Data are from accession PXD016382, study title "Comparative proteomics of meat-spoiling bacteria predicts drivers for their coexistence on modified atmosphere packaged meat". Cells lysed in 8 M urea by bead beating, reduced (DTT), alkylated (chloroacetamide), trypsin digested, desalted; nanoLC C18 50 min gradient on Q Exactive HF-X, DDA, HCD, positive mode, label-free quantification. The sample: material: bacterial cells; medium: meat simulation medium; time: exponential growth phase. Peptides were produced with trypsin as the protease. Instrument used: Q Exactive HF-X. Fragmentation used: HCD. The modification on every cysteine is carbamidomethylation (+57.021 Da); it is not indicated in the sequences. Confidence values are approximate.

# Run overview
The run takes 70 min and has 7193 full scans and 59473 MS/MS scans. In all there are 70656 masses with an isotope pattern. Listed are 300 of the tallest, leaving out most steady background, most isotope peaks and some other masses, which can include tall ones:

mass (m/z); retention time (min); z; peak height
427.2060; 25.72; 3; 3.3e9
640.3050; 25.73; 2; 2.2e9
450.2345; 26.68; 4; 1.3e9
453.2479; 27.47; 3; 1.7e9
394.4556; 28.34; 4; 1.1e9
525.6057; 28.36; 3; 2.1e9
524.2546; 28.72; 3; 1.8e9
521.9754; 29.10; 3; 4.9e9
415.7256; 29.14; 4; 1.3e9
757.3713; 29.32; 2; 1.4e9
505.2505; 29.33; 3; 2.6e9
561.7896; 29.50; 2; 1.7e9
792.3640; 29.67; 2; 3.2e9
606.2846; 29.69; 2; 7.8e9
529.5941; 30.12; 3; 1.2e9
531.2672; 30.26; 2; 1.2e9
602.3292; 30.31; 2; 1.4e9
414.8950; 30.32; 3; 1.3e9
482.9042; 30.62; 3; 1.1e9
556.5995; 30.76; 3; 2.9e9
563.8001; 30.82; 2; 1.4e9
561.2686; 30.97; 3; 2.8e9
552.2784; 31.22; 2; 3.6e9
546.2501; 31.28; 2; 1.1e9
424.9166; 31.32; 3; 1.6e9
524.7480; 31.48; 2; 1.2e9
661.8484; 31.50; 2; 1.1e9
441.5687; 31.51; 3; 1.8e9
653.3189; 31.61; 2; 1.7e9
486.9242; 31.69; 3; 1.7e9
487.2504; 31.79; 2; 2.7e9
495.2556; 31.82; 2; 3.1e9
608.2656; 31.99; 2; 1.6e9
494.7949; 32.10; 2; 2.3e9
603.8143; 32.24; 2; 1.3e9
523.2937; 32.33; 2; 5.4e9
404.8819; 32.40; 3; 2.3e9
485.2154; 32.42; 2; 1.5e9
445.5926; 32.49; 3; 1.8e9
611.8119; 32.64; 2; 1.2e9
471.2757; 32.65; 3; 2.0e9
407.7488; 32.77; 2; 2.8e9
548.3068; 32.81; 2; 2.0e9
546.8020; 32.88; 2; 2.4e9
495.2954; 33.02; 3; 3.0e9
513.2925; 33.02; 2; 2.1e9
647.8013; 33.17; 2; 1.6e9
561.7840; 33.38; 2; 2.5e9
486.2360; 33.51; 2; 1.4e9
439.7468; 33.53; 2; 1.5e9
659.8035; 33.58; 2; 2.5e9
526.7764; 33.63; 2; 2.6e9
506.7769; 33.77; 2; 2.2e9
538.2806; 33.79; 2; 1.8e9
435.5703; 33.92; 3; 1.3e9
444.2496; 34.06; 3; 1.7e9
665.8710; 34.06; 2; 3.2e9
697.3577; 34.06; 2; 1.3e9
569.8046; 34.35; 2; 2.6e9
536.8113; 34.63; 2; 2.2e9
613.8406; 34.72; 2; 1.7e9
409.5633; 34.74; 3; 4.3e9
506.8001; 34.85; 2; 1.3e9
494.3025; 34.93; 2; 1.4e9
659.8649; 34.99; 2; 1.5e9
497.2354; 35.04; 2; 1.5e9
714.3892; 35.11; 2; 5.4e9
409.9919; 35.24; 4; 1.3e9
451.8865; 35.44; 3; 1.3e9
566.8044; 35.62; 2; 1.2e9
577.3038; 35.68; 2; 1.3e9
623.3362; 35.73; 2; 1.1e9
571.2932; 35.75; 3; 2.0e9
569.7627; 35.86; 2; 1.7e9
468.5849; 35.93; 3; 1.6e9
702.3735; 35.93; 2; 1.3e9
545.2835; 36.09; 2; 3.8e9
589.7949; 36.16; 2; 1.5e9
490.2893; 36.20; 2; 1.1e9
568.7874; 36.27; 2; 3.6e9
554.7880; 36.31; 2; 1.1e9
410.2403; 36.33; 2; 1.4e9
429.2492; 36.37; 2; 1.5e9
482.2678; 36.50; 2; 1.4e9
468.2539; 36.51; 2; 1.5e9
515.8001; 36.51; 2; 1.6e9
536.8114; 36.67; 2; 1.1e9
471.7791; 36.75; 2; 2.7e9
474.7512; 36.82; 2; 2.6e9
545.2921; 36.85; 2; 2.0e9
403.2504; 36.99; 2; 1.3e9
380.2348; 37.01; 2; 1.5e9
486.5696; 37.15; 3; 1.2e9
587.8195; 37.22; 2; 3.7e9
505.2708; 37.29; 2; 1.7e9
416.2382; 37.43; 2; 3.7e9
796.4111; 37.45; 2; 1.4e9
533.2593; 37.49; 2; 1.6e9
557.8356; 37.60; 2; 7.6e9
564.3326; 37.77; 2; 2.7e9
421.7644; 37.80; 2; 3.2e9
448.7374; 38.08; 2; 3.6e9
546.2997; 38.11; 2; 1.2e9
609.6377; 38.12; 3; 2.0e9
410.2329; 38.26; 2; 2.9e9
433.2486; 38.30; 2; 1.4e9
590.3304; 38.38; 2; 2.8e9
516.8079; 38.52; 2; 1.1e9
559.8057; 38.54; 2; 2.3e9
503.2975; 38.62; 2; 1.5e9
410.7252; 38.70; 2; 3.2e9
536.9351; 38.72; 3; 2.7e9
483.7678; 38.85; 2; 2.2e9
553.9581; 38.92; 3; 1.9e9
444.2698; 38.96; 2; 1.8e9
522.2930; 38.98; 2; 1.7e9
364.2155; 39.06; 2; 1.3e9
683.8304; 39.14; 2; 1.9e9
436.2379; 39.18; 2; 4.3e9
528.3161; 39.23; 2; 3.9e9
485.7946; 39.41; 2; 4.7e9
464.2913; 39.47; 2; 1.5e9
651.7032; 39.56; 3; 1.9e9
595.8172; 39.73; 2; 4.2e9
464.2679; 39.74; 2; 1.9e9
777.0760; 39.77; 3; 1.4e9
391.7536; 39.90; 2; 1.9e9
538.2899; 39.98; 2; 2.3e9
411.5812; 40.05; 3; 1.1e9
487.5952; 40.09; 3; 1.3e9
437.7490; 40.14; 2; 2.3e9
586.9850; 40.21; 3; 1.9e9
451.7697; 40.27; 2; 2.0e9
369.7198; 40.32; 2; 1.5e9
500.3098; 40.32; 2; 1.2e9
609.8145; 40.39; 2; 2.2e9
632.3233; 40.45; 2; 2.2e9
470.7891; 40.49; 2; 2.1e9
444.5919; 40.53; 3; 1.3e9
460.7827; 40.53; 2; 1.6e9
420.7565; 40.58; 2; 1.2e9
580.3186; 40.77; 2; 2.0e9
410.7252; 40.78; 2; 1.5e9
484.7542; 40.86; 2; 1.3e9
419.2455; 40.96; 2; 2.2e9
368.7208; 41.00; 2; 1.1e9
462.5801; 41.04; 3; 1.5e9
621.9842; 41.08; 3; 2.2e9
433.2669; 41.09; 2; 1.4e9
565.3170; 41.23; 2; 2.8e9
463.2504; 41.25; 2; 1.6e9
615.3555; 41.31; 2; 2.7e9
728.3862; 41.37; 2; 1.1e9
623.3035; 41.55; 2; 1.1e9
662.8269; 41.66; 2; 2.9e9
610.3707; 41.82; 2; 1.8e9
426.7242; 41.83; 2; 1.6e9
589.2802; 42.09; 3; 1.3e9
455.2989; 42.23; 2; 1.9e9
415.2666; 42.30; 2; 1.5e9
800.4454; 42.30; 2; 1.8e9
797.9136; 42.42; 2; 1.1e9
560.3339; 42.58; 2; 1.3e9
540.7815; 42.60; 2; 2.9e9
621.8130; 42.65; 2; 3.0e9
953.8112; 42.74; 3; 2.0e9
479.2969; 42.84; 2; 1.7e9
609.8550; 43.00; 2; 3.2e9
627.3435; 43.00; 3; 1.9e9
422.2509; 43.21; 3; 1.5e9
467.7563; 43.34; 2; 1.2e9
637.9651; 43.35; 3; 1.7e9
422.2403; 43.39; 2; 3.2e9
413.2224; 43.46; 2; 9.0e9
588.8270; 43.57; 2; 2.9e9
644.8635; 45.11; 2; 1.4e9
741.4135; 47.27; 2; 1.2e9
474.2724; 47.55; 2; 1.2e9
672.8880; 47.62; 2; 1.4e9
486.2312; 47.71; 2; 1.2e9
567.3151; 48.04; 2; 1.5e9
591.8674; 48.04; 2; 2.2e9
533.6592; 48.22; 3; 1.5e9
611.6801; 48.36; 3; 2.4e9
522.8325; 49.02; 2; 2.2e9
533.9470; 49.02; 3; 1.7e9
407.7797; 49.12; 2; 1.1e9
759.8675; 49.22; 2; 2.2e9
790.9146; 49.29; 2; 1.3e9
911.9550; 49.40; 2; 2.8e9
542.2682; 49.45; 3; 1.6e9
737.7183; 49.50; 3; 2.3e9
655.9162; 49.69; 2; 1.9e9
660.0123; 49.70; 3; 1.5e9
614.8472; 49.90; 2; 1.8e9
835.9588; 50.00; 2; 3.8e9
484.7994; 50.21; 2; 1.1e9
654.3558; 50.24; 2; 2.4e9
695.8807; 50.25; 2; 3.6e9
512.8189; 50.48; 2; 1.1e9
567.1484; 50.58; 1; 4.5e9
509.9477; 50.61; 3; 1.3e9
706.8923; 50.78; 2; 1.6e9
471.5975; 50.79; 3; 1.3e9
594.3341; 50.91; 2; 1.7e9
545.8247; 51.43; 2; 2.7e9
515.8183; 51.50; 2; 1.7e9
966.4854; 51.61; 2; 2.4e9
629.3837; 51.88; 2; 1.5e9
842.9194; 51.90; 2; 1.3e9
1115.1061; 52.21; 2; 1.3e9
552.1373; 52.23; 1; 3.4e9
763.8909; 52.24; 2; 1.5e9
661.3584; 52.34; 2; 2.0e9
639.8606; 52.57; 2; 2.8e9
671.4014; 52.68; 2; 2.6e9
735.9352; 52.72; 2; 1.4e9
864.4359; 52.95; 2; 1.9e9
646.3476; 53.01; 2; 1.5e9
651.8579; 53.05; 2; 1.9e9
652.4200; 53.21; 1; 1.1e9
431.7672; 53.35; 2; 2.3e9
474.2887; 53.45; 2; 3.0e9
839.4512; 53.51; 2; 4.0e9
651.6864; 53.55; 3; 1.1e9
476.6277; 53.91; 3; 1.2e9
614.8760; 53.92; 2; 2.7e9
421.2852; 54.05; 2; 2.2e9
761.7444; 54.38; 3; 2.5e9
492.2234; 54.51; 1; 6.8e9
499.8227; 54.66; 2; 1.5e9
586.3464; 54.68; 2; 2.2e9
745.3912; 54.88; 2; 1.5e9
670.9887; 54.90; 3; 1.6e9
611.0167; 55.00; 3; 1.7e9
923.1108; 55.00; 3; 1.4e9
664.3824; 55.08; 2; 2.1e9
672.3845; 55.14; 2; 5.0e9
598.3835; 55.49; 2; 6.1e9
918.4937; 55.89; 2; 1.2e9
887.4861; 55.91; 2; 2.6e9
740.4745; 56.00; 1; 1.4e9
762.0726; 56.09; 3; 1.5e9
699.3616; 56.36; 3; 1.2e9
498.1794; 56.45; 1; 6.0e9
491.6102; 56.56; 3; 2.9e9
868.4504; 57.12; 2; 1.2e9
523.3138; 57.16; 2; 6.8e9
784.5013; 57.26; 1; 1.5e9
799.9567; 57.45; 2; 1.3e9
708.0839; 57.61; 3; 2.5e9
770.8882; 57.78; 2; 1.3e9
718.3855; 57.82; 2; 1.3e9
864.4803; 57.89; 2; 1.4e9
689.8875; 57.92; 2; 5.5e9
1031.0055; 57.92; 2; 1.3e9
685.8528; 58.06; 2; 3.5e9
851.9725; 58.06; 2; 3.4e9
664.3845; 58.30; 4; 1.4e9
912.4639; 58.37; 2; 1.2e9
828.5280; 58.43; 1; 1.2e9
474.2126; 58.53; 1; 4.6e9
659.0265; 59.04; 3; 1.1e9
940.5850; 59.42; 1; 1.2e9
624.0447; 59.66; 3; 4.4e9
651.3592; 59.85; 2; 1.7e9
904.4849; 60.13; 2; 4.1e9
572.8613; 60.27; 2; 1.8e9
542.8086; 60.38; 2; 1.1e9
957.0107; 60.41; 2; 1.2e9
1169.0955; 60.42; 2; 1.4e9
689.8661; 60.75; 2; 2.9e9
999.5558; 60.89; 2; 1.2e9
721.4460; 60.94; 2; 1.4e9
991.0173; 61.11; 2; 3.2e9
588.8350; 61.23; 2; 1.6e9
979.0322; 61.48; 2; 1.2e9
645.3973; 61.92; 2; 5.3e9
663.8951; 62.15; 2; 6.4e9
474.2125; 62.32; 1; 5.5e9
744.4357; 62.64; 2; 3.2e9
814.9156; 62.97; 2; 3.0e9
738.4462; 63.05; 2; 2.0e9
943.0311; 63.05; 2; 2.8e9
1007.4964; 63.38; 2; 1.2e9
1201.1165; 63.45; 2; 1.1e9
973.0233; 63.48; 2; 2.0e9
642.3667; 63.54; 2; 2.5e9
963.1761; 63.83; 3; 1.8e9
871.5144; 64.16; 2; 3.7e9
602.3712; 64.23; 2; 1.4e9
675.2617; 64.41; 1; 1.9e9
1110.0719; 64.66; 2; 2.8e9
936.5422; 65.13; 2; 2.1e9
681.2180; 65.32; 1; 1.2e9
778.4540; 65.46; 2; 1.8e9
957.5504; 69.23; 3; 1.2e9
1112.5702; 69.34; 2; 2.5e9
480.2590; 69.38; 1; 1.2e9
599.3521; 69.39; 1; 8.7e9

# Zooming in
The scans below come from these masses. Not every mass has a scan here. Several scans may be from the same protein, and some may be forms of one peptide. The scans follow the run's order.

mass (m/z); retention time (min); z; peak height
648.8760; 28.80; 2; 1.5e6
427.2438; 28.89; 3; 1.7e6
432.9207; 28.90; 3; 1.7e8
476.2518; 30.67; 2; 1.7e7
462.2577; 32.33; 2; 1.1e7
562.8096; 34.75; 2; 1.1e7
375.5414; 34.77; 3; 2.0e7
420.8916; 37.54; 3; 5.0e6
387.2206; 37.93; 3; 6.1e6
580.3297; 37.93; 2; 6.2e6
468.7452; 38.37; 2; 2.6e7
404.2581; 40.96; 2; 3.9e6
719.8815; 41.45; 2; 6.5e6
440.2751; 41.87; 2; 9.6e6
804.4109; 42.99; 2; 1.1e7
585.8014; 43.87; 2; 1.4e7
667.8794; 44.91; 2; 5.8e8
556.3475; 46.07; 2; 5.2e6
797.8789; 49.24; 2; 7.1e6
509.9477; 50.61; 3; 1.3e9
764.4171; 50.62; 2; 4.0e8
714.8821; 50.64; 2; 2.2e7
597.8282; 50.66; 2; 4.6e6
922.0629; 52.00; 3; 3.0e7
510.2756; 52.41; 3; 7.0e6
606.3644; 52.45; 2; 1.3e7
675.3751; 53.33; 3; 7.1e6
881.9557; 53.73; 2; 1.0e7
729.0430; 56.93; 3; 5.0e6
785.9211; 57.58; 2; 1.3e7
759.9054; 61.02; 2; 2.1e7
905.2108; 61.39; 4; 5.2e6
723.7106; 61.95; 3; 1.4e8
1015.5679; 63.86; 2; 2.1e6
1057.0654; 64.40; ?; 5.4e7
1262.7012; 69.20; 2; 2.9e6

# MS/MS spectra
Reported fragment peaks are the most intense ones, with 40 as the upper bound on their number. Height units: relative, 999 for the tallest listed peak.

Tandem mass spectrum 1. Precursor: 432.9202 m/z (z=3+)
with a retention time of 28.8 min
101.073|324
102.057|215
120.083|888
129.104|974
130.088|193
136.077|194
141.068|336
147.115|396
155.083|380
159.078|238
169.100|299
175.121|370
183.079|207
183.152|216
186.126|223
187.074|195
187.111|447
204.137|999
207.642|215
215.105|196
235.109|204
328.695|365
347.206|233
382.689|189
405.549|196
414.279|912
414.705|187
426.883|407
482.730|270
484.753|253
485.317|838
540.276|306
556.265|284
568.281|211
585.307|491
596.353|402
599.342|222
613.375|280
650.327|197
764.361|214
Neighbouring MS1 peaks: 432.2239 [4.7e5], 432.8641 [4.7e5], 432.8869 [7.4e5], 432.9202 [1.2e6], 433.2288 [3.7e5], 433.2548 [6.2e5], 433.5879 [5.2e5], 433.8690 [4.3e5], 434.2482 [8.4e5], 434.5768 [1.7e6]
Fragment ions:
ion	m/z
imm. Q	101.073
y1-H2O+	129.104
y1-NH3+	130.088
y1+	147.115
y2-H2O+	186.126
a2+	187.111
y2+	204.137
y4++	207.642
b2+	215.105
y4+	414.279
y5+	485.317
b6-NH3+	568.281
b6+	585.307
y6-NH3+	596.353
y12++	599.342
y6+	613.375
Peptide: VDKAGNVQAPIGK
Assignment confidence: almost certain

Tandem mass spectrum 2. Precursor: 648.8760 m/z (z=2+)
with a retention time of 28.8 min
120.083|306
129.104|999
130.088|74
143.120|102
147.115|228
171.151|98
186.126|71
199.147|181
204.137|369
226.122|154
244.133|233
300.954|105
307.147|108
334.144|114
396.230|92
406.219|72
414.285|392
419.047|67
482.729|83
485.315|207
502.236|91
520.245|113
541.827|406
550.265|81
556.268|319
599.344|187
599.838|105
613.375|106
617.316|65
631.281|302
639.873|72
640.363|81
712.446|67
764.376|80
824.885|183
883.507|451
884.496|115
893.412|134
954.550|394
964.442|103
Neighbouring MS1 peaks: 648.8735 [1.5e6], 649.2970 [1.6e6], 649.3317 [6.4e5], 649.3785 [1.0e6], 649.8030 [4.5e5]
Same neutral mass as scan 1, at another charge and at about the same time. Recurring here: that scan's y1+, y2+, y5+, y6+ and y12++.
Fragment ions:
ion	m/z
y1-H2O+	129.104
y1-NH3+	130.088
y1+	147.115
y2-H2O+	186.126
y2+	204.137
b4-H2O+	396.230
y5+	485.315
y11++	541.827
y12++	599.344
y6+	613.375
precursor-H2O++	639.873
precursor-NH3++	640.363
y7+	712.446
y9+	883.507
y10+	954.550
Peptide: VDKAGNVQAPIGK
Assignment confidence: almost certain

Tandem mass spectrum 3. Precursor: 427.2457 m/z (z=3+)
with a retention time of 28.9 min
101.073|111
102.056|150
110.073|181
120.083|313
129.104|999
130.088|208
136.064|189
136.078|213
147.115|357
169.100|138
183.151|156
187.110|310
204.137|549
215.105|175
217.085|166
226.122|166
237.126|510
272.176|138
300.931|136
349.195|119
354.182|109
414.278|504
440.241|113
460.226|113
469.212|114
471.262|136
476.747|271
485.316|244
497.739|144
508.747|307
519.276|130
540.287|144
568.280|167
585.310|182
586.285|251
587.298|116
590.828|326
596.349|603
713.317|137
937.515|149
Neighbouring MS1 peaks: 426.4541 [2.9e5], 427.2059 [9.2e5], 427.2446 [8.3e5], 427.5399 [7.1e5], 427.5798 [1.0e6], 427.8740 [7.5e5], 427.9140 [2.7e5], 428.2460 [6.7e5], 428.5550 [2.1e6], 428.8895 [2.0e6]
Against scan 2, the neutral mass is about 17.02 Da lighter. Shared peaks include that scan's y1+, y2+ and y5+. Shifted by that mass, divided by the ion's charge: scan 2's y6+ to 596.349, y10+ to 937.515, y12++ to 590.828.
Fragment ions:
ion	m/z
y1-H2O+	129.104
y1-NH3+	130.088
y1+	147.115
int. AP	169.100
a2+	187.110
y2+	204.137
b2+	215.105
y4+	414.278
b5+	471.262
y5+	485.316
b6-NH3+	568.280
b6+	585.310
y12++	590.828
y6+	596.349
y10+	937.515
Peptide: VDKAGNVQ(-17.03)APIGK
Assignment confidence: more likely than not
Not ruled out: VDKAGN(-17.03)VQAPIGK (less likely)
The site of the modification is ambiguous.

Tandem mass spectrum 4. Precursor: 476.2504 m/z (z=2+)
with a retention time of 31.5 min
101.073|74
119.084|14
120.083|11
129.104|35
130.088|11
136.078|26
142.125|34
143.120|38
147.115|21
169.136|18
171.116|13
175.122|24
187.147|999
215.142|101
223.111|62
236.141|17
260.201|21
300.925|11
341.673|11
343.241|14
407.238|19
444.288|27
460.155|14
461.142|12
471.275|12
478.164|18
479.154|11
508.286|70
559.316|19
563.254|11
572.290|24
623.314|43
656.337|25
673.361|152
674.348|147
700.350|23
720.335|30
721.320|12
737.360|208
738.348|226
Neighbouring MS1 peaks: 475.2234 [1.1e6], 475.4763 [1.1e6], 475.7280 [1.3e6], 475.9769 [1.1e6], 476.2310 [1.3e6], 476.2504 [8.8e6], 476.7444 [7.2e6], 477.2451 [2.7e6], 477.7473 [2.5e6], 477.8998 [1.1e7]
Fragment ions:
ion	m/z
y1-H2O+	129.104
y1-NH3+	130.088
y1+	147.115
a2+	187.147
b2+	215.142
y2+	260.201
y3-CH4SO+	343.241
y3+	407.238
y4-CH4SO+	444.288
int. NDTM(+15.99)	478.164
y4+	508.286
y5-CH4SO+	559.316
y5+	623.314
y6-CH4SO+	673.361
y6-NH3+	720.335
y6+	737.360
Peptide: TINDTM(+15.99)LK
Assignment confidence: almost certain

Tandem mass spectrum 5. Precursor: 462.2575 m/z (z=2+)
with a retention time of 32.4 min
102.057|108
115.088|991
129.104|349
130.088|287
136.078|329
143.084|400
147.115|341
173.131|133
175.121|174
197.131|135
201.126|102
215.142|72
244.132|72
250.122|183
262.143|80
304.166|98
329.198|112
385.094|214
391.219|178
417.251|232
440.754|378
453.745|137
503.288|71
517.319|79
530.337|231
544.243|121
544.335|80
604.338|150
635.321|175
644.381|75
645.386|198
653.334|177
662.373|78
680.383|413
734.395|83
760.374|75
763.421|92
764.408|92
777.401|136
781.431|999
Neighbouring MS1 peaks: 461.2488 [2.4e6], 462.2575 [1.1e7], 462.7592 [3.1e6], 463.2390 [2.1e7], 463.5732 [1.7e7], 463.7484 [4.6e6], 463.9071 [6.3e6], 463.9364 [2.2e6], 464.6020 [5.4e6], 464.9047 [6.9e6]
Fragment ions:
ion	m/z
a1+	115.088
y1-H2O+	129.104
y1-NH3+	130.088
imm. Y	136.078
b1+	143.084
y1+	147.115
b2+	244.132
y2+	262.143
y6++	391.219
precursor-NH3++	453.745
y4+	517.319
b5+	662.373
y5+	680.383
b6-NH3+	760.374
y6-H2O+	763.421
y6-NH3+	764.408
b6+	777.401
y6+	781.431
Peptide: (+43.01)-VTYRVDK
Assignment confidence: more likely than not

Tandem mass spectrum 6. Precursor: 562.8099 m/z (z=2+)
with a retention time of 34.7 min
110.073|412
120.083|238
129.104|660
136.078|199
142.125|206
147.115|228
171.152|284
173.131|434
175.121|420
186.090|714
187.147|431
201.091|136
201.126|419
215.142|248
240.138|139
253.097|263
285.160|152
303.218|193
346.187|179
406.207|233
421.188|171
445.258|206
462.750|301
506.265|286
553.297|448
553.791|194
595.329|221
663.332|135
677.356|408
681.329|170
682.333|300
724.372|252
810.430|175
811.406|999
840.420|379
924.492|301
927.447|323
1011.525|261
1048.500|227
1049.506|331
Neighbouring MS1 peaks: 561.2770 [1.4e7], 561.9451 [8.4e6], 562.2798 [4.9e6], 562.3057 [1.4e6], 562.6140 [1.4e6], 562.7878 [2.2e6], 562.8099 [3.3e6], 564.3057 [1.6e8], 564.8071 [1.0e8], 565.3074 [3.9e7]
Fragment ions:
ion	m/z
imm. Y	136.078
a2+	173.131
y1+	175.121
b2+	201.126
y2+	303.218
y6++	406.207
y7++	462.750
y8++	506.265
y4+	595.329
y5+	724.372
y6+	811.406
y7+	924.492
y8+	1011.525
Peptide: LSISEYEKR
Assignment confidence: almost certain

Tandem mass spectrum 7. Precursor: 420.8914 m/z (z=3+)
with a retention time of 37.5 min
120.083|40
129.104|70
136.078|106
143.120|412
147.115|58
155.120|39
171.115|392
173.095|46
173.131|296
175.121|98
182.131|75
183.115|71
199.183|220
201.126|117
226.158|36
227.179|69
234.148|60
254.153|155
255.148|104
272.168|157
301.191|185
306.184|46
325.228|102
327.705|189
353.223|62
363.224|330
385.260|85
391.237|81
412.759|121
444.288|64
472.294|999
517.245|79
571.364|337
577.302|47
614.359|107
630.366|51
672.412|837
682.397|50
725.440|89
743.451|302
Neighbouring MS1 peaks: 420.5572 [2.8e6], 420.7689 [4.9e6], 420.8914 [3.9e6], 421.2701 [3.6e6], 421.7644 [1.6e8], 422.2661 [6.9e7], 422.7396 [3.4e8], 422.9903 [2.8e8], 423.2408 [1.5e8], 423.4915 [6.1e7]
Fragment ions: none made
Peptide: no confident match

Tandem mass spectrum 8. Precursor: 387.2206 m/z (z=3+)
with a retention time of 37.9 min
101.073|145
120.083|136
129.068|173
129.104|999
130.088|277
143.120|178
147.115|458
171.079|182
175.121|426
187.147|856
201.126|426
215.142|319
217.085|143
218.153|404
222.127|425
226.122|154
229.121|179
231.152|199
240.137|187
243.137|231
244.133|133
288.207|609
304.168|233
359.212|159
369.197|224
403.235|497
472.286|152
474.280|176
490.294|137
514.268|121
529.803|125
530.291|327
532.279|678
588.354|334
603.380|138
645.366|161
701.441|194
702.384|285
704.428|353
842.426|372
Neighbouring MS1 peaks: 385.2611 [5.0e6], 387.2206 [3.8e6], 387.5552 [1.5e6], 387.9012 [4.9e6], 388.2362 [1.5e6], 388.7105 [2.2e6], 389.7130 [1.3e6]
Fragment ions:
ion	m/z
y1+	175.121
b2+	217.085
y2+	288.207
y3+	403.235
y8++	472.286
y9++	529.803
y5+	588.354
y6+	701.441
Peptide: TDLEIGKDIR
Assignment confidence: almost certain

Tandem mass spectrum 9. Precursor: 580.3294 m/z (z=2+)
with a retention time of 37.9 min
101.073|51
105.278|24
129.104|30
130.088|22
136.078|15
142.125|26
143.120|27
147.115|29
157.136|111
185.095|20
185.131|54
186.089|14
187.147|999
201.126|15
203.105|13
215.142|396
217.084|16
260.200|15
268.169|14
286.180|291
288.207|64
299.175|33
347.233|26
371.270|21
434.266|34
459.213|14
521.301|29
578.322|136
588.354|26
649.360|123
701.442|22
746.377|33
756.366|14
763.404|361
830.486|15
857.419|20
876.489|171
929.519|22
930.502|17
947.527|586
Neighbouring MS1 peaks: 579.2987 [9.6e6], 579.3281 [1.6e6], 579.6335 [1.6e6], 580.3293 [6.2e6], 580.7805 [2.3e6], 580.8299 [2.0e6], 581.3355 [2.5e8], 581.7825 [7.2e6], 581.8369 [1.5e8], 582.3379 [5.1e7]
Same neutral mass as scan 8, at another charge and at about the same time. Recurring here: scan 8's b2+, y2+, y5+ and y6+.
Fragment ions:
ion	m/z
b2+	217.084
y2+	288.207
b4+	459.213
y5+	588.354
y6+	701.442
y7+	830.486
Peptide: TDLEIGKDIR
Assignment confidence: highly likely

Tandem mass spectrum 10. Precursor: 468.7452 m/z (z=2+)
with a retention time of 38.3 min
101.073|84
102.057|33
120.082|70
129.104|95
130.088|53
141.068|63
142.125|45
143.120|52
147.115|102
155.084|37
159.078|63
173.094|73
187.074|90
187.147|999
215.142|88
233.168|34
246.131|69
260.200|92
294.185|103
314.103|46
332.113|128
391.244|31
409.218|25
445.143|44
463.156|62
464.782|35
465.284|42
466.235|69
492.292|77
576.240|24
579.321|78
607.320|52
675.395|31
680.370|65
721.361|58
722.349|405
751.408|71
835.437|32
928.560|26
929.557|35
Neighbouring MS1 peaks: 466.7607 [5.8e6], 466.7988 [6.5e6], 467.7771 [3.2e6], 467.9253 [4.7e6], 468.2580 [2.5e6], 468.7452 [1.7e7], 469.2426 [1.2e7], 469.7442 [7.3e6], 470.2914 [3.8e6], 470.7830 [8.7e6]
Relative to scan 4, the neutral mass is about 15.01 Da lighter. Shared peaks include that scan's b2+, y1+ and y2+. Moved by the same mass: that scan's y6+ to 722.349.
Fragment ions:
ion	m/z
y1-H2O+	129.104
y1-NH3+	130.088
y1+	147.115
a2+	187.147
b2+	215.142
y2+	260.200
int. N(+0.98)DT-H2O	314.103
int. N(+0.98)DT	332.113
y3+	391.244
y7-H2O++	409.218
int. N(+0.98)DTM	463.156
y4+	492.292
y5+	607.320
y6+	722.349
y7+	835.437
Peptide: TIN(+0.98)DTMLK
Assignment confidence: almost certain

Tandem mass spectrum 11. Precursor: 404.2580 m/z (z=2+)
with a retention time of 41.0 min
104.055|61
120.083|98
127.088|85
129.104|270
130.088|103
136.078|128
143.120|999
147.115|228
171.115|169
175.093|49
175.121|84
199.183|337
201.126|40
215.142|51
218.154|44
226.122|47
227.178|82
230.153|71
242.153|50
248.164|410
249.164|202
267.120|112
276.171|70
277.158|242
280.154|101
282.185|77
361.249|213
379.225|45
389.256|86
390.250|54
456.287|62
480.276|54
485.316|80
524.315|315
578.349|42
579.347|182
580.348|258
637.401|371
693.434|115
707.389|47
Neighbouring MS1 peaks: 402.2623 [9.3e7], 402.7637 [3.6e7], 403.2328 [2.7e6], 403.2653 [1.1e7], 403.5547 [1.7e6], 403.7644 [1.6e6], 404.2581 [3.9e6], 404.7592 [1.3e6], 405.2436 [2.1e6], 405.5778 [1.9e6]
Fragment ions:
ion	m/z
y1-H2O+	129.104
y1-NH3+	130.088
imm. Y	136.078
a2+	143.120
y1+	147.115
b2+	171.115
int. LI-CO	199.183
int. IT	215.142
int. LI	227.178
y2-H2O+	230.153
y2+	248.164
int. IY-CO	249.164
int. IY	277.158
y3+	361.249
y4+	524.315
y5+	637.401
Peptide: GLIYITK
Assignment confidence: about even
Not ruled out: GIIYITK (about even)
Leucine and isoleucine cannot be told apart here.

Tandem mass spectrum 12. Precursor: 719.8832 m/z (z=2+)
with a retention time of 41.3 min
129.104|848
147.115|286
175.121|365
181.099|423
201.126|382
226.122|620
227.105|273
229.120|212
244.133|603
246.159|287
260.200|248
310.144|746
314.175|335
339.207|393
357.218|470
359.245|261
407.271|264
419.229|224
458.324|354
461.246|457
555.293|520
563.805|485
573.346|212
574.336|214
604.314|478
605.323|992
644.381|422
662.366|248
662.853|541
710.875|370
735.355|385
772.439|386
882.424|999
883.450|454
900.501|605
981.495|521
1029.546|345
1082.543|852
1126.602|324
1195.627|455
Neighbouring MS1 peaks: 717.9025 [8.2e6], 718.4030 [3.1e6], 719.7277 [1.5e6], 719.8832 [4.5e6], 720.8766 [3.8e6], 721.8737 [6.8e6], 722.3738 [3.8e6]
Fragment ions:
ion	m/z
y1-H2O+	129.104
y1+	147.115
int. TV	201.126
b2-H2O+	226.122
b2-NH3+	227.105
b2+	244.133
b3-H2O+	339.207
b3+	357.218
y5+	419.229
y7+	604.314
y13++	662.366
precursor-H2O++	710.875
y8+	735.355
y9+	882.424
y10+	981.495
y11+	1082.543
y12+	1195.627
Peptide: DKLTVFMGQSGAGK
Assignment confidence: almost certain

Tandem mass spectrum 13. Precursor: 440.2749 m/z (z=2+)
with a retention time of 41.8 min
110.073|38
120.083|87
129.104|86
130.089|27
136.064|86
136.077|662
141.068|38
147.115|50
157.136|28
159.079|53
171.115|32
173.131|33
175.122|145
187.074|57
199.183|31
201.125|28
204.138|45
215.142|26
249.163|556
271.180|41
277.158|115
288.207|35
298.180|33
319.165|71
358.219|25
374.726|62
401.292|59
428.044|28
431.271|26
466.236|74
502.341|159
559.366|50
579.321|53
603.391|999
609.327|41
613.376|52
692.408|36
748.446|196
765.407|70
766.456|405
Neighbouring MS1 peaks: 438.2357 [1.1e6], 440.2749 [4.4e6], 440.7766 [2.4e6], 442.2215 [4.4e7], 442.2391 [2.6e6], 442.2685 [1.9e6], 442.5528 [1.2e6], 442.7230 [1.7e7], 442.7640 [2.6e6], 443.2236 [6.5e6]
Fragment ions:
ion	m/z
imm. Y	136.077
y1+	175.122
int. TL	215.142
a2+	249.163
y2-NH3+	271.180
b2+	277.158
y2+	288.207
y6-H2O++	374.726
y3+	401.292
precursor-H2O++	431.271
y4+	502.341
y5+	603.391
y6-H2O+	748.446
y6+	766.456
Peptide: IYTTLIR
Assignment confidence: almost certain

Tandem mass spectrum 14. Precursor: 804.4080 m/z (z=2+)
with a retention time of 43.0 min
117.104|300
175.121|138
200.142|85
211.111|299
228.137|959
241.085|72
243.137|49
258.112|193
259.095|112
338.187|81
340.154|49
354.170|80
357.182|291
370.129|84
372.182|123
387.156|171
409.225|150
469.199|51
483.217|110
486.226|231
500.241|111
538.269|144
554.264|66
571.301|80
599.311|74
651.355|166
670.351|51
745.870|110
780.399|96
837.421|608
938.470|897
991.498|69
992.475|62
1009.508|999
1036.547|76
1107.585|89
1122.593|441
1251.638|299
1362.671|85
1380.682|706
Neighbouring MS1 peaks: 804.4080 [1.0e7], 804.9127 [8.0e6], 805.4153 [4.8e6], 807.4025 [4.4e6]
Fragment ions:
ion	m/z
y1+	175.121
a2+	200.142
b2-NH3+	211.111
b2+	228.137
int. EE-H2O	241.085
int. EL	243.137
int. QE	258.112
int. EE	259.095
y2+	338.187
b3-NH3+	340.154
int. EEL-H2O	354.170
b3+	357.182
int. EEL	372.182
int. QEE	387.156
y3+	409.225
b4-NH3+	469.199
b4+	486.226
int. QEEL	500.241
y4+	538.269
b5+	599.311
y5+	651.355
b6+	670.351
y13-H2O++	745.870
y6+	780.399
y7+	837.421
y8+	938.470
y9-H2O+	991.498
y9-NH3+	992.475
y9+	1009.508
y10+	1122.593
y11+	1251.638
y12-H2O+	1362.671
y12+	1380.682
Peptide: VQEELATGEIEAYR
Assignment confidence: almost certain

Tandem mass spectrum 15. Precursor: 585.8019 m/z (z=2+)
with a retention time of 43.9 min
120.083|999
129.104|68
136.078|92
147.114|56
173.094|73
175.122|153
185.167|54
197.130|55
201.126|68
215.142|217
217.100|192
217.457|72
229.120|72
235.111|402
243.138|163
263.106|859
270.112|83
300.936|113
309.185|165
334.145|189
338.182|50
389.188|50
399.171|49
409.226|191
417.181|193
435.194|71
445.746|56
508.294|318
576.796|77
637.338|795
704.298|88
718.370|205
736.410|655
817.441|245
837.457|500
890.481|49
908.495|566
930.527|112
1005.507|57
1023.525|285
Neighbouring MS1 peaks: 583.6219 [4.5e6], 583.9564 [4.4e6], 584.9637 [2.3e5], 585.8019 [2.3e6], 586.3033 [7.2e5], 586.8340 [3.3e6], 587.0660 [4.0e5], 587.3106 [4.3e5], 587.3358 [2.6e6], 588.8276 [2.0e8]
Fragment ions:
ion	m/z
imm. F	120.083
imm. Y	136.078
int. AT	173.094
y1+	175.122
int. TV	201.126
int. VE	229.120
a2+	235.111
b2+	263.106
b3+	334.145
y3+	409.226
b4-H2O+	417.181
b4+	435.194
y8-H2O++	445.746
y4+	508.294
precursor-H2O++	576.796
y5+	637.338
y6+	736.410
y7+	837.457
y8-H2O+	890.481
y8+	908.495
y9-H2O+	1005.507
y9+	1023.525
Peptide: FDATVEVAYR
Assignment confidence: almost certain

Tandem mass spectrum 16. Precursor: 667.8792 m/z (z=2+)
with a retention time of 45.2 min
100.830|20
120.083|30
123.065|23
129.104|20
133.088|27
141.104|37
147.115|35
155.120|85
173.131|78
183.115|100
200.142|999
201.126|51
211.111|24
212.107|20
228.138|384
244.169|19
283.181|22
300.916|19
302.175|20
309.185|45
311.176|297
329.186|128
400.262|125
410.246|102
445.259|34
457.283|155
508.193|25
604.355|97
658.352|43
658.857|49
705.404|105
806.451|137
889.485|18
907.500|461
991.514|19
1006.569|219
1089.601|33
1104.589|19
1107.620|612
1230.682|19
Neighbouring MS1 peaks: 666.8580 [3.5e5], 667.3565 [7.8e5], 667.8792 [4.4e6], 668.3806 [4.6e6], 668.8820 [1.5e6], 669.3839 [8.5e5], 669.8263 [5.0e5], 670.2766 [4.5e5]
Fragment ions:
ion	m/z
imm. F	120.083
y1-H2O+	129.104
y1+	147.115
int. TV-CO	173.131
int. TV-H2O	183.115
a2+	200.142
int. TV	201.126
b2-NH3+	211.111
int. GPG	212.107
b2+	228.138
int. TVT	302.175
b3-H2O+	311.176
b3+	329.186
y4+	400.262
b4-H2O+	410.246
y5+	457.283
y6+	604.355
y7+	705.404
y8+	806.451
y9-H2O+	889.485
y9+	907.500
y10+	1006.569
y11-H2O+	1089.601
y11+	1107.620
Peptide: NITVTTTFGPGVK
Assignment confidence: almost certain

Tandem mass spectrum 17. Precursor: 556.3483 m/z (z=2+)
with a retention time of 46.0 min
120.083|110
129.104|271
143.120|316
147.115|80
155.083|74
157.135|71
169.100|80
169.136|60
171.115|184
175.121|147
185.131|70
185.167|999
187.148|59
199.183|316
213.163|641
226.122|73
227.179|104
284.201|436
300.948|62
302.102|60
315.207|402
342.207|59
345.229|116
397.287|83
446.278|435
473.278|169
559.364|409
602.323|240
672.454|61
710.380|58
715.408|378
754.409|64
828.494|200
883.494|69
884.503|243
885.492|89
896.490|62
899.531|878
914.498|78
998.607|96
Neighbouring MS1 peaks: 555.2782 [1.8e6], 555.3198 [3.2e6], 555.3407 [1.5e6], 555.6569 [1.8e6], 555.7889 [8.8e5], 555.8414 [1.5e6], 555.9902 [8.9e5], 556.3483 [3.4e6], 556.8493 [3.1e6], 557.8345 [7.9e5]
Fragment ions:
ion	m/z
y1-H2O+	129.104
int. VA-CO	143.120
y1+	147.115
int. AL-CO	157.135
int. PA	169.100
int. VA	171.115
int. AL	185.131
a2+	185.167
int. LL-CO	199.183
b2+	213.163
int. LL	227.179
b3+	284.201
y3+	315.207
b4+	397.287
y5+	473.278
y6+	602.323
y7+	715.408
y8+	828.494
y9+	899.531
y10+	998.607
Peptide: IVALLEGTPAK
Assignment confidence: almost certain

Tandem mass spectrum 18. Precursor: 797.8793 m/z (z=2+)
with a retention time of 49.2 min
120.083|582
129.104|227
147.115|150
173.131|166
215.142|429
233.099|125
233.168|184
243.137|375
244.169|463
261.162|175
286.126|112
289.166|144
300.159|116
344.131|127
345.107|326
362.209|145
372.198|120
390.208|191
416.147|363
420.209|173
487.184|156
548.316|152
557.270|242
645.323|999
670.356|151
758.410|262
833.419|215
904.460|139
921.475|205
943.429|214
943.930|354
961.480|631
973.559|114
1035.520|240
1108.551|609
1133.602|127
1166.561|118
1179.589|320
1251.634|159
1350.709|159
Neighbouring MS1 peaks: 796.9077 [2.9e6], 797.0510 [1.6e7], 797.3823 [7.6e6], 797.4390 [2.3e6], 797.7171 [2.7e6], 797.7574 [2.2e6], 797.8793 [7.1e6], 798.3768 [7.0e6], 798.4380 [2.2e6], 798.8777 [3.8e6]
Fragment ions:
ion	m/z
b3+	300.159
y6+	645.323
y7+	758.410
y8+	921.475
y9+	1035.520
y10+	1166.561
Peptide: IADEMNYIPNMAGR
Assignment confidence: highly likely
Probable second peptide in the scan: DDNAAFGAYLHMGGR [z=2] - y3+ 289.166, b3+ 345.107, b4+ 416.147, y4+ 420.209, b5+ 487.184, y5+ 557.270, y6+ 670.356, y7+ 833.419, y8+ 904.460, y9+ 961.480, y10+ 1108.551, y11+ 1179.589

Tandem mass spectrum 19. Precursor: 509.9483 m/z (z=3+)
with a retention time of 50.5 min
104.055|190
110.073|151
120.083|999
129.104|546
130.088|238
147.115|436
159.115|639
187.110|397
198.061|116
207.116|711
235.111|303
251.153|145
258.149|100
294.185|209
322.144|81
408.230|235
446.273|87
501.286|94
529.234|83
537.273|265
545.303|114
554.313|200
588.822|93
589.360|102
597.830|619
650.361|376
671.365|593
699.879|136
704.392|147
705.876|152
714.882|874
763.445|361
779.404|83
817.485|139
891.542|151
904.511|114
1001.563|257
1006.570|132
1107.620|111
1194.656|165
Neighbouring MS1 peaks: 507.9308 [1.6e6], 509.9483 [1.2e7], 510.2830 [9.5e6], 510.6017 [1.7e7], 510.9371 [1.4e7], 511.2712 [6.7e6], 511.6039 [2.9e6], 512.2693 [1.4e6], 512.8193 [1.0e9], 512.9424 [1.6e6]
Fragment ions:
ion	m/z
imm. F	120.083
y1-H2O+	129.104
y1-NH3+	130.088
y1+	147.115
a2+	159.115
b2+	187.110
int. SF-CO	207.116
int. SF	235.111
y2+	294.185
int. SFS	322.144
y3+	408.230
y7++	446.273
y4+	537.273
y9-H2O++	545.303
y9++	554.313
y10-H2O++	588.822
y10++	597.830
y5+	650.361
y11++	671.365
y12-H2O++	705.876
y12++	714.882
y6+	763.445
y7+	891.542
y8+	1006.570
y9+	1107.620
y10+	1194.656
Peptide: VSFSTDKLIENFK
Assignment confidence: almost certain
Probable second peptide in the scan: M(+15.99)MLHPSIDSLLEK [z=3] - b4+ 529.234, y5+ 589.360, y6+ 704.392, y8+ 904.511, y9+ 1001.563

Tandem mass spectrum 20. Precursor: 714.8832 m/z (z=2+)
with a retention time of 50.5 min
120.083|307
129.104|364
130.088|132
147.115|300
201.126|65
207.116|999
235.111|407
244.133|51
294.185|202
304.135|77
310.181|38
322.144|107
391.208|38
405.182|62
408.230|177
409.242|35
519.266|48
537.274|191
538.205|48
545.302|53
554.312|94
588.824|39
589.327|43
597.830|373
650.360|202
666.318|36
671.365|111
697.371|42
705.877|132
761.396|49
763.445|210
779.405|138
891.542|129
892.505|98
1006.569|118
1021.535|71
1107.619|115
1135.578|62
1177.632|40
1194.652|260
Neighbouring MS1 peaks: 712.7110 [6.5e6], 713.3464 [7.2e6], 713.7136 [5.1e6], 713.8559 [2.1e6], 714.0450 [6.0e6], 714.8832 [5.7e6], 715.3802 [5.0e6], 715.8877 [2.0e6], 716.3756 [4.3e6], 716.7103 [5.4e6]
Against scan 19, the neutral mass is about 99.07 Da lighter. The two peak together, so the shorter may have broken off the longer in the ion source. Shared peaks include that scan's y6+, y7+, y8+, y9+, y9++, y10+, y10++ and y11++.
Fragment ions:
ion	m/z
imm. F	120.083
y1-H2O+	129.104
y1-NH3+	130.088
y1+	147.115
a2+	207.116
b2+	235.111
int. DK	244.133
y2+	294.185
b3-H2O+	304.135
b3+	322.144
b4-H2O+	405.182
y3+	408.230
y4-H2O+	519.266
y4+	537.274
y9++	554.312
y10-H2O++	588.824
y10-H2O++ 13C	589.327
y10++	597.830
y5+	650.360
b6+	666.318
y11++	671.365
precursor-H2O++	705.877
b7-H2O+	761.396
y6+	763.445
b7+	779.405
y7+	891.542
y8+	1006.569
b9+	1021.535
y9+	1107.619
b10+	1135.578
y10-NH3+	1177.632
y10+	1194.652
Peptide: SFSTDKLIENFK
Assignment confidence: almost certain

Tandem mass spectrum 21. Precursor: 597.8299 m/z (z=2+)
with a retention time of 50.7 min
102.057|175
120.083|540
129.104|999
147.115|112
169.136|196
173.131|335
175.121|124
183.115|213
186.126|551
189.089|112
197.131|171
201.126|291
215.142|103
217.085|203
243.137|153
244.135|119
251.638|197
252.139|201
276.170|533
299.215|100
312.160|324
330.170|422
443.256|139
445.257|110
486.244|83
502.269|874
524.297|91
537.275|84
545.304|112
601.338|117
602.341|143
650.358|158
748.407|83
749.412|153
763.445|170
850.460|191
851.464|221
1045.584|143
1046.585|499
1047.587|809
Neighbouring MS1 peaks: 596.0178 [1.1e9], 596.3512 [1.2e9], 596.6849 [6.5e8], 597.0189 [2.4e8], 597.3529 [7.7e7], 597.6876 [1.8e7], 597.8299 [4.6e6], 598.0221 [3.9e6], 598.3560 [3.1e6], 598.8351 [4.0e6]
Compared with scan 20, this peptide measures about 234.11 Da lighter. The two peak together, so the shorter may have broken off the longer in the ion source. Recurring here: that scan's y1+, y4+, y5+ and y6+.
Fragment ions:
ion	m/z
imm. E	102.057
imm. F	120.083
y1-H2O+	129.104
y1+	147.115
b2+	189.089
y4+	537.275
y9-H2O++	545.304
y5+	650.358
y6+	763.445
Peptide: STDKLIENFK
Assignment confidence: highly likely

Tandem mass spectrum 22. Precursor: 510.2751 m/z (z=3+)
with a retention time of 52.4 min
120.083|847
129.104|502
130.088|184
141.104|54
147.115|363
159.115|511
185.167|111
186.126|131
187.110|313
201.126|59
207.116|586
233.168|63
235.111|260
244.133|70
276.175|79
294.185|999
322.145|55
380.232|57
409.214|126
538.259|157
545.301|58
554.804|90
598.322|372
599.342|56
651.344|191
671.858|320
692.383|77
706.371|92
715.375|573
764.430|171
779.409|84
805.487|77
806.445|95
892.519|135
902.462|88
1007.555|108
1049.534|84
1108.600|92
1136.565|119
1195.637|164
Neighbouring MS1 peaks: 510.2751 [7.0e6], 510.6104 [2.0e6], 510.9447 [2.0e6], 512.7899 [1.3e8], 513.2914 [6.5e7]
Against scan 19, this peptide measures about 0.98 Da heavier. Shared peaks include scan 19's b2+, y1+ and y2+. Moved by the same mass: scan 19's y3+ to 409.214, y4+ to 538.259, y5+ to 651.344, y6+ to 764.430, y7+ to 892.519.
Fragment ions:
ion	m/z
imm. F	120.083
y1-H2O+	129.104
y1-NH3+	130.088
y1+	147.115
a2+	159.115
b2+	187.110
int. SF-CO	207.116
int. SF	235.111
int. DK	244.133
y2-H2O+	276.175
y2+	294.185
int. SFS	322.145
y3+	409.214
y4+	538.259
y9++	554.804
y10++	598.322
y5+	651.344
y11++	671.858
y12-H2O++	706.371
y12++	715.375
y6+	764.430
y7+	892.519
y8+	1007.555
y9+	1108.600
y10+	1195.637
Peptide: VSFSTDKLIEN(+0.98)FK
Assignment confidence: almost certain

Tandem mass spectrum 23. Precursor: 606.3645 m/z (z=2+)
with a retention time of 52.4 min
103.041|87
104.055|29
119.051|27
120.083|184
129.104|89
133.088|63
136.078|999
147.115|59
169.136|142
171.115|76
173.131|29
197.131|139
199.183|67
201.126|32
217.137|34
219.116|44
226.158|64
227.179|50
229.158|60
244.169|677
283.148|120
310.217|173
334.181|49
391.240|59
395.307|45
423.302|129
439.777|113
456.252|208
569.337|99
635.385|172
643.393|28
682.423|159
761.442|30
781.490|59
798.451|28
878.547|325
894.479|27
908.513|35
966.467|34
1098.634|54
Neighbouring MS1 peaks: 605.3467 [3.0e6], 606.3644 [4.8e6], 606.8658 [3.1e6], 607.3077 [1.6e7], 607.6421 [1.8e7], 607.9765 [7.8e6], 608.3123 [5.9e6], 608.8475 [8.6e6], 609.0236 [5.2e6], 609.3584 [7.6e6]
Fragment ions:
ion	m/z
y1-H2O+	129.104
imm. Y	136.078
y1+	147.115
int. PV-CO	169.136
b2+	171.115
int. PV	197.131
int. IL-CO	199.183
y2-H2O+	226.158
int. IL	227.179
y2+	244.169
int. PVI	310.217
b3+	334.181
int. PVIL	423.302
y8++	439.777
y4+	456.252
y5+	569.337
int. PVILPD	635.385
b6+	643.393
y6+	682.423
y7+	781.490
y8+	878.547
y10+	1098.634
Peptide: IGYPVILPDPK
Assignment confidence: almost certain

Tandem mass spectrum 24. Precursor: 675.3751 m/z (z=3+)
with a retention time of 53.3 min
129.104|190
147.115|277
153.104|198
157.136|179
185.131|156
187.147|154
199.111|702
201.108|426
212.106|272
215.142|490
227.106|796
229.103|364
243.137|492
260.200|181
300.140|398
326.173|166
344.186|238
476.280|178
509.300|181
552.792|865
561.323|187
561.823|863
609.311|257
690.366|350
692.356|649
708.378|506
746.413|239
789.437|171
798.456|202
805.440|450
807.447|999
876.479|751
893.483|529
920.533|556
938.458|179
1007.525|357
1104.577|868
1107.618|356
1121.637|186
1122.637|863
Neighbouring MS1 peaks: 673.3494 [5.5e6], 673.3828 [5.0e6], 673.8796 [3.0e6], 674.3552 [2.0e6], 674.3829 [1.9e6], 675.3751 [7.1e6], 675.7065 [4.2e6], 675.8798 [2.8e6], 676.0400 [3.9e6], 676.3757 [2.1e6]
Fragment ions:
ion	m/z
y1-H2O+	129.104
y1+	147.115
int. AL-CO	157.136
int. AL	185.131
int. PM-CO	201.108
a2+	215.142
int. PM	229.103
b2+	243.137
y2+	260.200
int. PMA	300.140
y4+	476.280
b9++	509.300
y10++	552.792
b5+	609.311
b6-H2O+	690.366
y6+	692.356
b6+	708.378
b7-H2O+	789.437
y7+	805.440
b7+	807.447
y8+	876.479
b8+	920.533
y9+	1007.525
y10+	1104.577
Peptide: EIHQTVVLPMALSESEIK
Assignment confidence: almost certain

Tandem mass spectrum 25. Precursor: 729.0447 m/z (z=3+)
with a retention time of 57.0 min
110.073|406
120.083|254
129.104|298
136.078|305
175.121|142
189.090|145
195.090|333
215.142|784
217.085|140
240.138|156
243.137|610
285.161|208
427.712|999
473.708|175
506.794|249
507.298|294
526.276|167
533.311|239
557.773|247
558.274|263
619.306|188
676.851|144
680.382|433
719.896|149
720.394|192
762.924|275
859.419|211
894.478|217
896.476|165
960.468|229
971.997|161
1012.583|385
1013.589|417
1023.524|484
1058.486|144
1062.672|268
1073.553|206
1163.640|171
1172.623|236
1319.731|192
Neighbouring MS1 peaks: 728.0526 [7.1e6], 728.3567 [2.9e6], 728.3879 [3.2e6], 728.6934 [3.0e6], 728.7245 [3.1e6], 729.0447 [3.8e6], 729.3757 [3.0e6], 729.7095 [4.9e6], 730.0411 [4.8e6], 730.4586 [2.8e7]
Fragment ions:
ion	m/z
imm. H	110.073
y1+	175.121
a2+	215.142
int. PAA	240.138
b2+	243.137
y14++	762.924
y7+	859.419
y8+	960.468
y18++	971.997
y9+	1073.553
y10+	1172.623
Peptide: IESTDDPAAIVLTGITEHM(+15.99)R
Assignment confidence: highly likely

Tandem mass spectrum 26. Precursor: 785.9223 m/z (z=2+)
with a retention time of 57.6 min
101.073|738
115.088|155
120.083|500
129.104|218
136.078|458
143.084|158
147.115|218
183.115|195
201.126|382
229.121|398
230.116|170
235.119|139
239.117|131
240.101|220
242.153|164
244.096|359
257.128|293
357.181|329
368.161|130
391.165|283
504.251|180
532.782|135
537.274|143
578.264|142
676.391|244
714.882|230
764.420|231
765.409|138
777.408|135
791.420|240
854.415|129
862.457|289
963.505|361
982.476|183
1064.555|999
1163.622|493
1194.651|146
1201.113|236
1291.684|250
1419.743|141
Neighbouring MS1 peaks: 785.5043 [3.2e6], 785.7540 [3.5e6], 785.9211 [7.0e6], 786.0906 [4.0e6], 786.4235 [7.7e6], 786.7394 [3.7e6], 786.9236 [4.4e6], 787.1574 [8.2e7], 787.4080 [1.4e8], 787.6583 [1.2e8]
Fragment ions:
ion	m/z
a1+	115.088
imm. F	120.083
y1-H2O+	129.104
b1+	143.084
y1+	147.115
b2+	230.116
y4+	537.274
y12++	714.882
precursor-NH3++	777.408
y10+	1194.651
Peptide: (+43.01)-VSFSTDKLIENFK
Assignment confidence: less likely

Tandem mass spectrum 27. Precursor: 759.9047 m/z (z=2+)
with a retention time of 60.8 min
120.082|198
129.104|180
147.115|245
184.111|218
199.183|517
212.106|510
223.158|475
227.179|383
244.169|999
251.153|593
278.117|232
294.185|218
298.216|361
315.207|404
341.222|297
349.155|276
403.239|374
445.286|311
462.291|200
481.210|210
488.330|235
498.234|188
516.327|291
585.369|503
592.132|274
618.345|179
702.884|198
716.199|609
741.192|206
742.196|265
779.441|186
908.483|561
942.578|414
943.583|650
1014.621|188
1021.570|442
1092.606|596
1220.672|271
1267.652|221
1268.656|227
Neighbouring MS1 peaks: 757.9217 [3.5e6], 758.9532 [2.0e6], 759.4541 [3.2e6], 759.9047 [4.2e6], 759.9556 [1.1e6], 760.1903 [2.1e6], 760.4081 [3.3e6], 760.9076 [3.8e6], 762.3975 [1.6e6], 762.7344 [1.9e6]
Fragment ions:
ion	m/z
imm. F	120.082
y1-H2O+	129.104
y1+	147.115
a2+	184.111
b2+	212.106
y2+	294.185
b5-NH3+	481.210
b5+	498.234
y13++	702.884
y7+	779.441
y8+	908.483
y9+	1021.570
y10+	1092.606
y11+	1220.672
Peptide: NPSQAIEELTAAFK
Assignment confidence: almost certain

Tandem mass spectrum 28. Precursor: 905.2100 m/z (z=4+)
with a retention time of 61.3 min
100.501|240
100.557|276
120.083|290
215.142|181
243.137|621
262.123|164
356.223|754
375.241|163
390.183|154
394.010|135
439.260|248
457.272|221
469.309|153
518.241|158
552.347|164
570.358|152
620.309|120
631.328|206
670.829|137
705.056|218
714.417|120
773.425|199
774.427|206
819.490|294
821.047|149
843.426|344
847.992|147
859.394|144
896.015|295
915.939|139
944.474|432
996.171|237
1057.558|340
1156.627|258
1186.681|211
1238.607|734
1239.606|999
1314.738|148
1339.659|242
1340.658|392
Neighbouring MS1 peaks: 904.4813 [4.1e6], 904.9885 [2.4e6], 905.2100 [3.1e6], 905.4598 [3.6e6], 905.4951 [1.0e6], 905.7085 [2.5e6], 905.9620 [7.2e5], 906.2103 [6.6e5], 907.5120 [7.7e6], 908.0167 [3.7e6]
Fragment ions:
ion	m/z
imm. F	120.083
b2+	262.123
b3+	390.183
b4+	518.241
b5+	631.328
y7+	843.426
y8+	944.474
y28+++	996.171
y9+	1057.558
y10+	1156.627
Peptide: FNQQLPTDGSTMKIESTDDPAAIVLTGITEHMR selected as M+1
Assignment confidence: highly likely

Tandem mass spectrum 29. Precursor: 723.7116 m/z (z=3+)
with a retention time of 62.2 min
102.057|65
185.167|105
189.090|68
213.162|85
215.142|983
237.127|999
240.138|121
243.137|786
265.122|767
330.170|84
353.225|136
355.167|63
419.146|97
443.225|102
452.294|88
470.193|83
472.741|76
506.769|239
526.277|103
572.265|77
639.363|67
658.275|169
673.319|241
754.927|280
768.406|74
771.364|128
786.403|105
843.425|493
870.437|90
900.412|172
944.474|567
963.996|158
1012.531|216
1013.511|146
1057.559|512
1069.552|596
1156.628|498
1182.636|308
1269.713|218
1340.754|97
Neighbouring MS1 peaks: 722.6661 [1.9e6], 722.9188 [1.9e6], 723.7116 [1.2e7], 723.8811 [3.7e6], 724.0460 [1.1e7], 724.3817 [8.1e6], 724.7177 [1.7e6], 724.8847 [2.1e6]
Compared with scan 25, this peptide measures about 16.00 Da lighter. The peaks in common include scan 25's b2+. Moved by the same mass, divided by the ion's charge: that scan's y7+ to 843.425, y8+ to 944.474, y9+ to 1057.559, y10+ to 1156.628, y14++ to 754.927.
Fragment ions:
ion	m/z
imm. E	102.057
int. IV-CO	185.167
int. ST	189.090
int. IV	213.162
a2+	215.142
int. PAA	240.138
b2+	243.137
b3+	330.170
int. PAAI	353.225
int. DPAA	355.167
int. STDD	419.146
y3+	443.225
int. PAAIV	452.294
y8++	472.741
y4+	572.265
y5+	673.319
y14++	754.927
y6+	786.403
y7+	843.425
b9+	900.412
y8+	944.474
y18++	963.996
y9+	1057.559
y10+	1156.628
y11+	1269.713
y12+	1340.754
Peptide: IESTDDPAAIVLTGITEHMR
Assignment confidence: almost certain
Probable second peptide in the scan: TYIGPFEITFMK [z=2] - b2+ 265.122, y4+ 526.277, y5+ 639.363, y6+ 768.406, y8+ 1012.531, y9+ 1069.552, y10+ 1182.636

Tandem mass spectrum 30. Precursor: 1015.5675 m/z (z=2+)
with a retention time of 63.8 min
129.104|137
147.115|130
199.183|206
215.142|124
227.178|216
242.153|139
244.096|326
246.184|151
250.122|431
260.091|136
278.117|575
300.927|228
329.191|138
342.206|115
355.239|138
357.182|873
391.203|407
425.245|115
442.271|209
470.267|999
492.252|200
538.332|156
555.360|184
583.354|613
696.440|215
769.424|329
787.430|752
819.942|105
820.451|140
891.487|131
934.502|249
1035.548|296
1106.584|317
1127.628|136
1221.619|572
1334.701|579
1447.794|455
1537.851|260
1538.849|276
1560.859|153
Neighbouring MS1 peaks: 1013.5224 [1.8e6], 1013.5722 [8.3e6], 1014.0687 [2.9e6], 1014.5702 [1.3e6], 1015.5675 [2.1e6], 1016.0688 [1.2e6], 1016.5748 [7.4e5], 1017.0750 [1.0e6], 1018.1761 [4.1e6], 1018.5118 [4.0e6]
Fragment ions:
ion	m/z
y1-H2O+	129.104
y1+	147.115
a2+	199.183
b2+	227.178
int. GAI	242.153
int. DGA	244.096
b3+	342.206
int. GAII	355.239
int. IDGA	357.182
a5+	442.271
b5+	470.267
a6+	555.360
b6+	583.354
b7+	696.440
y7-H2O+	769.424
y7+	787.430
y8+	934.502
y9+	1035.548
y10+	1106.584
y11+	1221.619
y12+	1334.701
y13+	1447.794
y14+	1560.859
Peptide: LIDGAIILDATFPTAEIEK
Assignment confidence: almost certain

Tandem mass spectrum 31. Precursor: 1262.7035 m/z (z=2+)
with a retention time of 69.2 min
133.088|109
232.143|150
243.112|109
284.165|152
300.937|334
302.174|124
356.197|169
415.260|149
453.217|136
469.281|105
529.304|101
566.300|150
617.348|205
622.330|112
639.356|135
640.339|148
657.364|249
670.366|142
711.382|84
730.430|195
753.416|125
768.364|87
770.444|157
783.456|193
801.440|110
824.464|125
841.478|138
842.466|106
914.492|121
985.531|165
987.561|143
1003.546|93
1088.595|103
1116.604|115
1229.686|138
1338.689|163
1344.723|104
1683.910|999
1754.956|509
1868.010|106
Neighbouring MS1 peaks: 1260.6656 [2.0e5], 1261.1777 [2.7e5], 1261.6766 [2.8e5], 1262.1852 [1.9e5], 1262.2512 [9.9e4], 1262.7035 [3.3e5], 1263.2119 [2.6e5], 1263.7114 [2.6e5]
Fragment ions:
ion	m/z
y2+	232.143
int. NQ	243.112
b3-H2O+	284.165
b3+	302.174
int. LNQ	356.197
b4+	415.260
int. LLNQ	469.281
b5+	529.304
y6+	617.348
b6-H2O+	639.356
b6-NH3+	640.339
b6+	657.364
y7+	730.430
b7-NH3+	753.416
b7+	770.444
b8-NH3+	824.464
b8+	841.478
y16++	842.466
y10+	987.561
y11+	1116.604
y12+	1229.686
y13+	1344.723
y16+	1683.910
y17+	1754.956
y18+	1868.010
Peptide: STLLNQIAPELDLETGVISNALGR
Assignment confidence: almost certain

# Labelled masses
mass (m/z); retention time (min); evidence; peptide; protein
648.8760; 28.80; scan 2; VDKAGNVQAPIGK; rplA
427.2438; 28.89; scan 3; VDKAGNVQ(-17.03)APIGK (uncertain); rplA, if the peptide is right
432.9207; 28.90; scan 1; VDKAGNVQAPIGK; rplA
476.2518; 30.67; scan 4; TINDTM(+15.99)LK; rplA
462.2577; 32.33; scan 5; (+43.01)-VTYRVDK (uncertain); rplA, if the peptide is right
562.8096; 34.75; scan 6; LSISEYEKR; Hydroxymethylglutaryl-CoA synthase (A0A2R8A2H4)
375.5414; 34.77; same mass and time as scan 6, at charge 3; LSISEYEKR; Hydroxymethylglutaryl-CoA synthase (A0A2R8A2H4)
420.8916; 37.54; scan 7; no label; -
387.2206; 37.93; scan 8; TDLEIGKDIR; LacI family transcriptional regulator (A0A2R8A4H9)
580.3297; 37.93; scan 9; TDLEIGKDIR; LacI family transcriptional regulator (A0A2R8A4H9)
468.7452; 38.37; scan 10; TIN(+0.98)DTMLK; rplA
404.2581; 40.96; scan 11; GLIYITK (I or L uncertain); rsgA
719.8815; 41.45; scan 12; DKLTVFMGQSGAGK; rsgA
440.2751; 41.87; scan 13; IYTTLIR; LacI family transcriptional regulator (A0A2R8A4H9)
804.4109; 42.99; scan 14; VQEELATGEIEAYR; a variant or close relative of rsgA
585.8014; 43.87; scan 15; FDATVEVAYR; rplA
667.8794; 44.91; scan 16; NITVTTTFGPGVK; rplA
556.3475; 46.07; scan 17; IVALLEGTPAK; LacI family transcriptional regulator (A0A2R8A4H9)
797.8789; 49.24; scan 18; IADEMNYIPNMAGR; LacI family transcriptional regulator (A0A2R8A4H9)
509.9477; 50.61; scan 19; VSFSTDKLIENFK; rplA
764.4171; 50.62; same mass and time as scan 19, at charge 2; VSFSTDKLIENFK; rplA
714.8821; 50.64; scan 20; SFSTDKLIENFK; rplA
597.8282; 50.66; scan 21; STDKLIENFK; rplA
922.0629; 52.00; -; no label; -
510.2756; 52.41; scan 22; VSFSTDKLIEN(+0.98)FK; rplA
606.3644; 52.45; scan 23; IGYPVILPDPK; rsgA
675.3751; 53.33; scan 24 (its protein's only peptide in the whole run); EIHQTVVLPMALSESEIK; Uncharacterized protein (A0A7Z8G5X6) (rests on one peptide)
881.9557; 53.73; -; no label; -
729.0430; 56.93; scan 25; IESTDDPAAIVLTGITEHM(+15.99)R; Hydroxymethylglutaryl-CoA synthase (A0A2R8A2H4)
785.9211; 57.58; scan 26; (+43.01)-VSFSTDKLIENFK (only a guess); rplA, if the peptide is right
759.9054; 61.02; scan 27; NPSQAIEELTAAFK; rsgA
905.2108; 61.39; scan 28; FNQQLPTDGSTMKIESTDDPAAIVLTGITEHMR selected as M+1; Hydroxymethylglutaryl-CoA synthase (A0A2R8A2H4)
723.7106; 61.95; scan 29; IESTDDPAAIVLTGITEHMR; Hydroxymethylglutaryl-CoA synthase (A0A2R8A2H4)
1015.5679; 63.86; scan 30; LIDGAIILDATFPTAEIEK; LacI family transcriptional regulator (A0A2R8A4H9)
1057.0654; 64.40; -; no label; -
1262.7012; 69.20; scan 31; STLLNQIAPELDLETGVISNALGR; rsgA

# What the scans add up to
- Scans 1, 2, 4, 10, 15, 16, 19, 20, 21 and 22: 7 peptides of Large ribosomal subunit protein uL1 (rplA, A0AAW8RDA6). These scans cover residues 38-47, 165-198 and 211-223 of its 229 residues. Scans 3, 5 and 26 may belong here too.
- Scans 6, 25, 28 and 29: 3 peptides of Hydroxymethylglutaryl-CoA synthase (CKN69_05820, A0A2R8A2H4). These scans cover residues 342-383 of its 388 residues.
- Scans 8, 9, 13, 17, 18 and 30: 5 peptides of LacI family transcriptional regulator (CKN69_05150, A0A2R8A4H9). These scans cover residues 39-52, 108-126, 250-259, 294-304 and 308-314 of its 323 residues.
- Scans 11, 12, 14, 23, 27 and 31: 6 peptides of Small ribosomal subunit biogenesis GTPase RsgA (rsgA, A0A7Z8G3N9) or of its close relatives.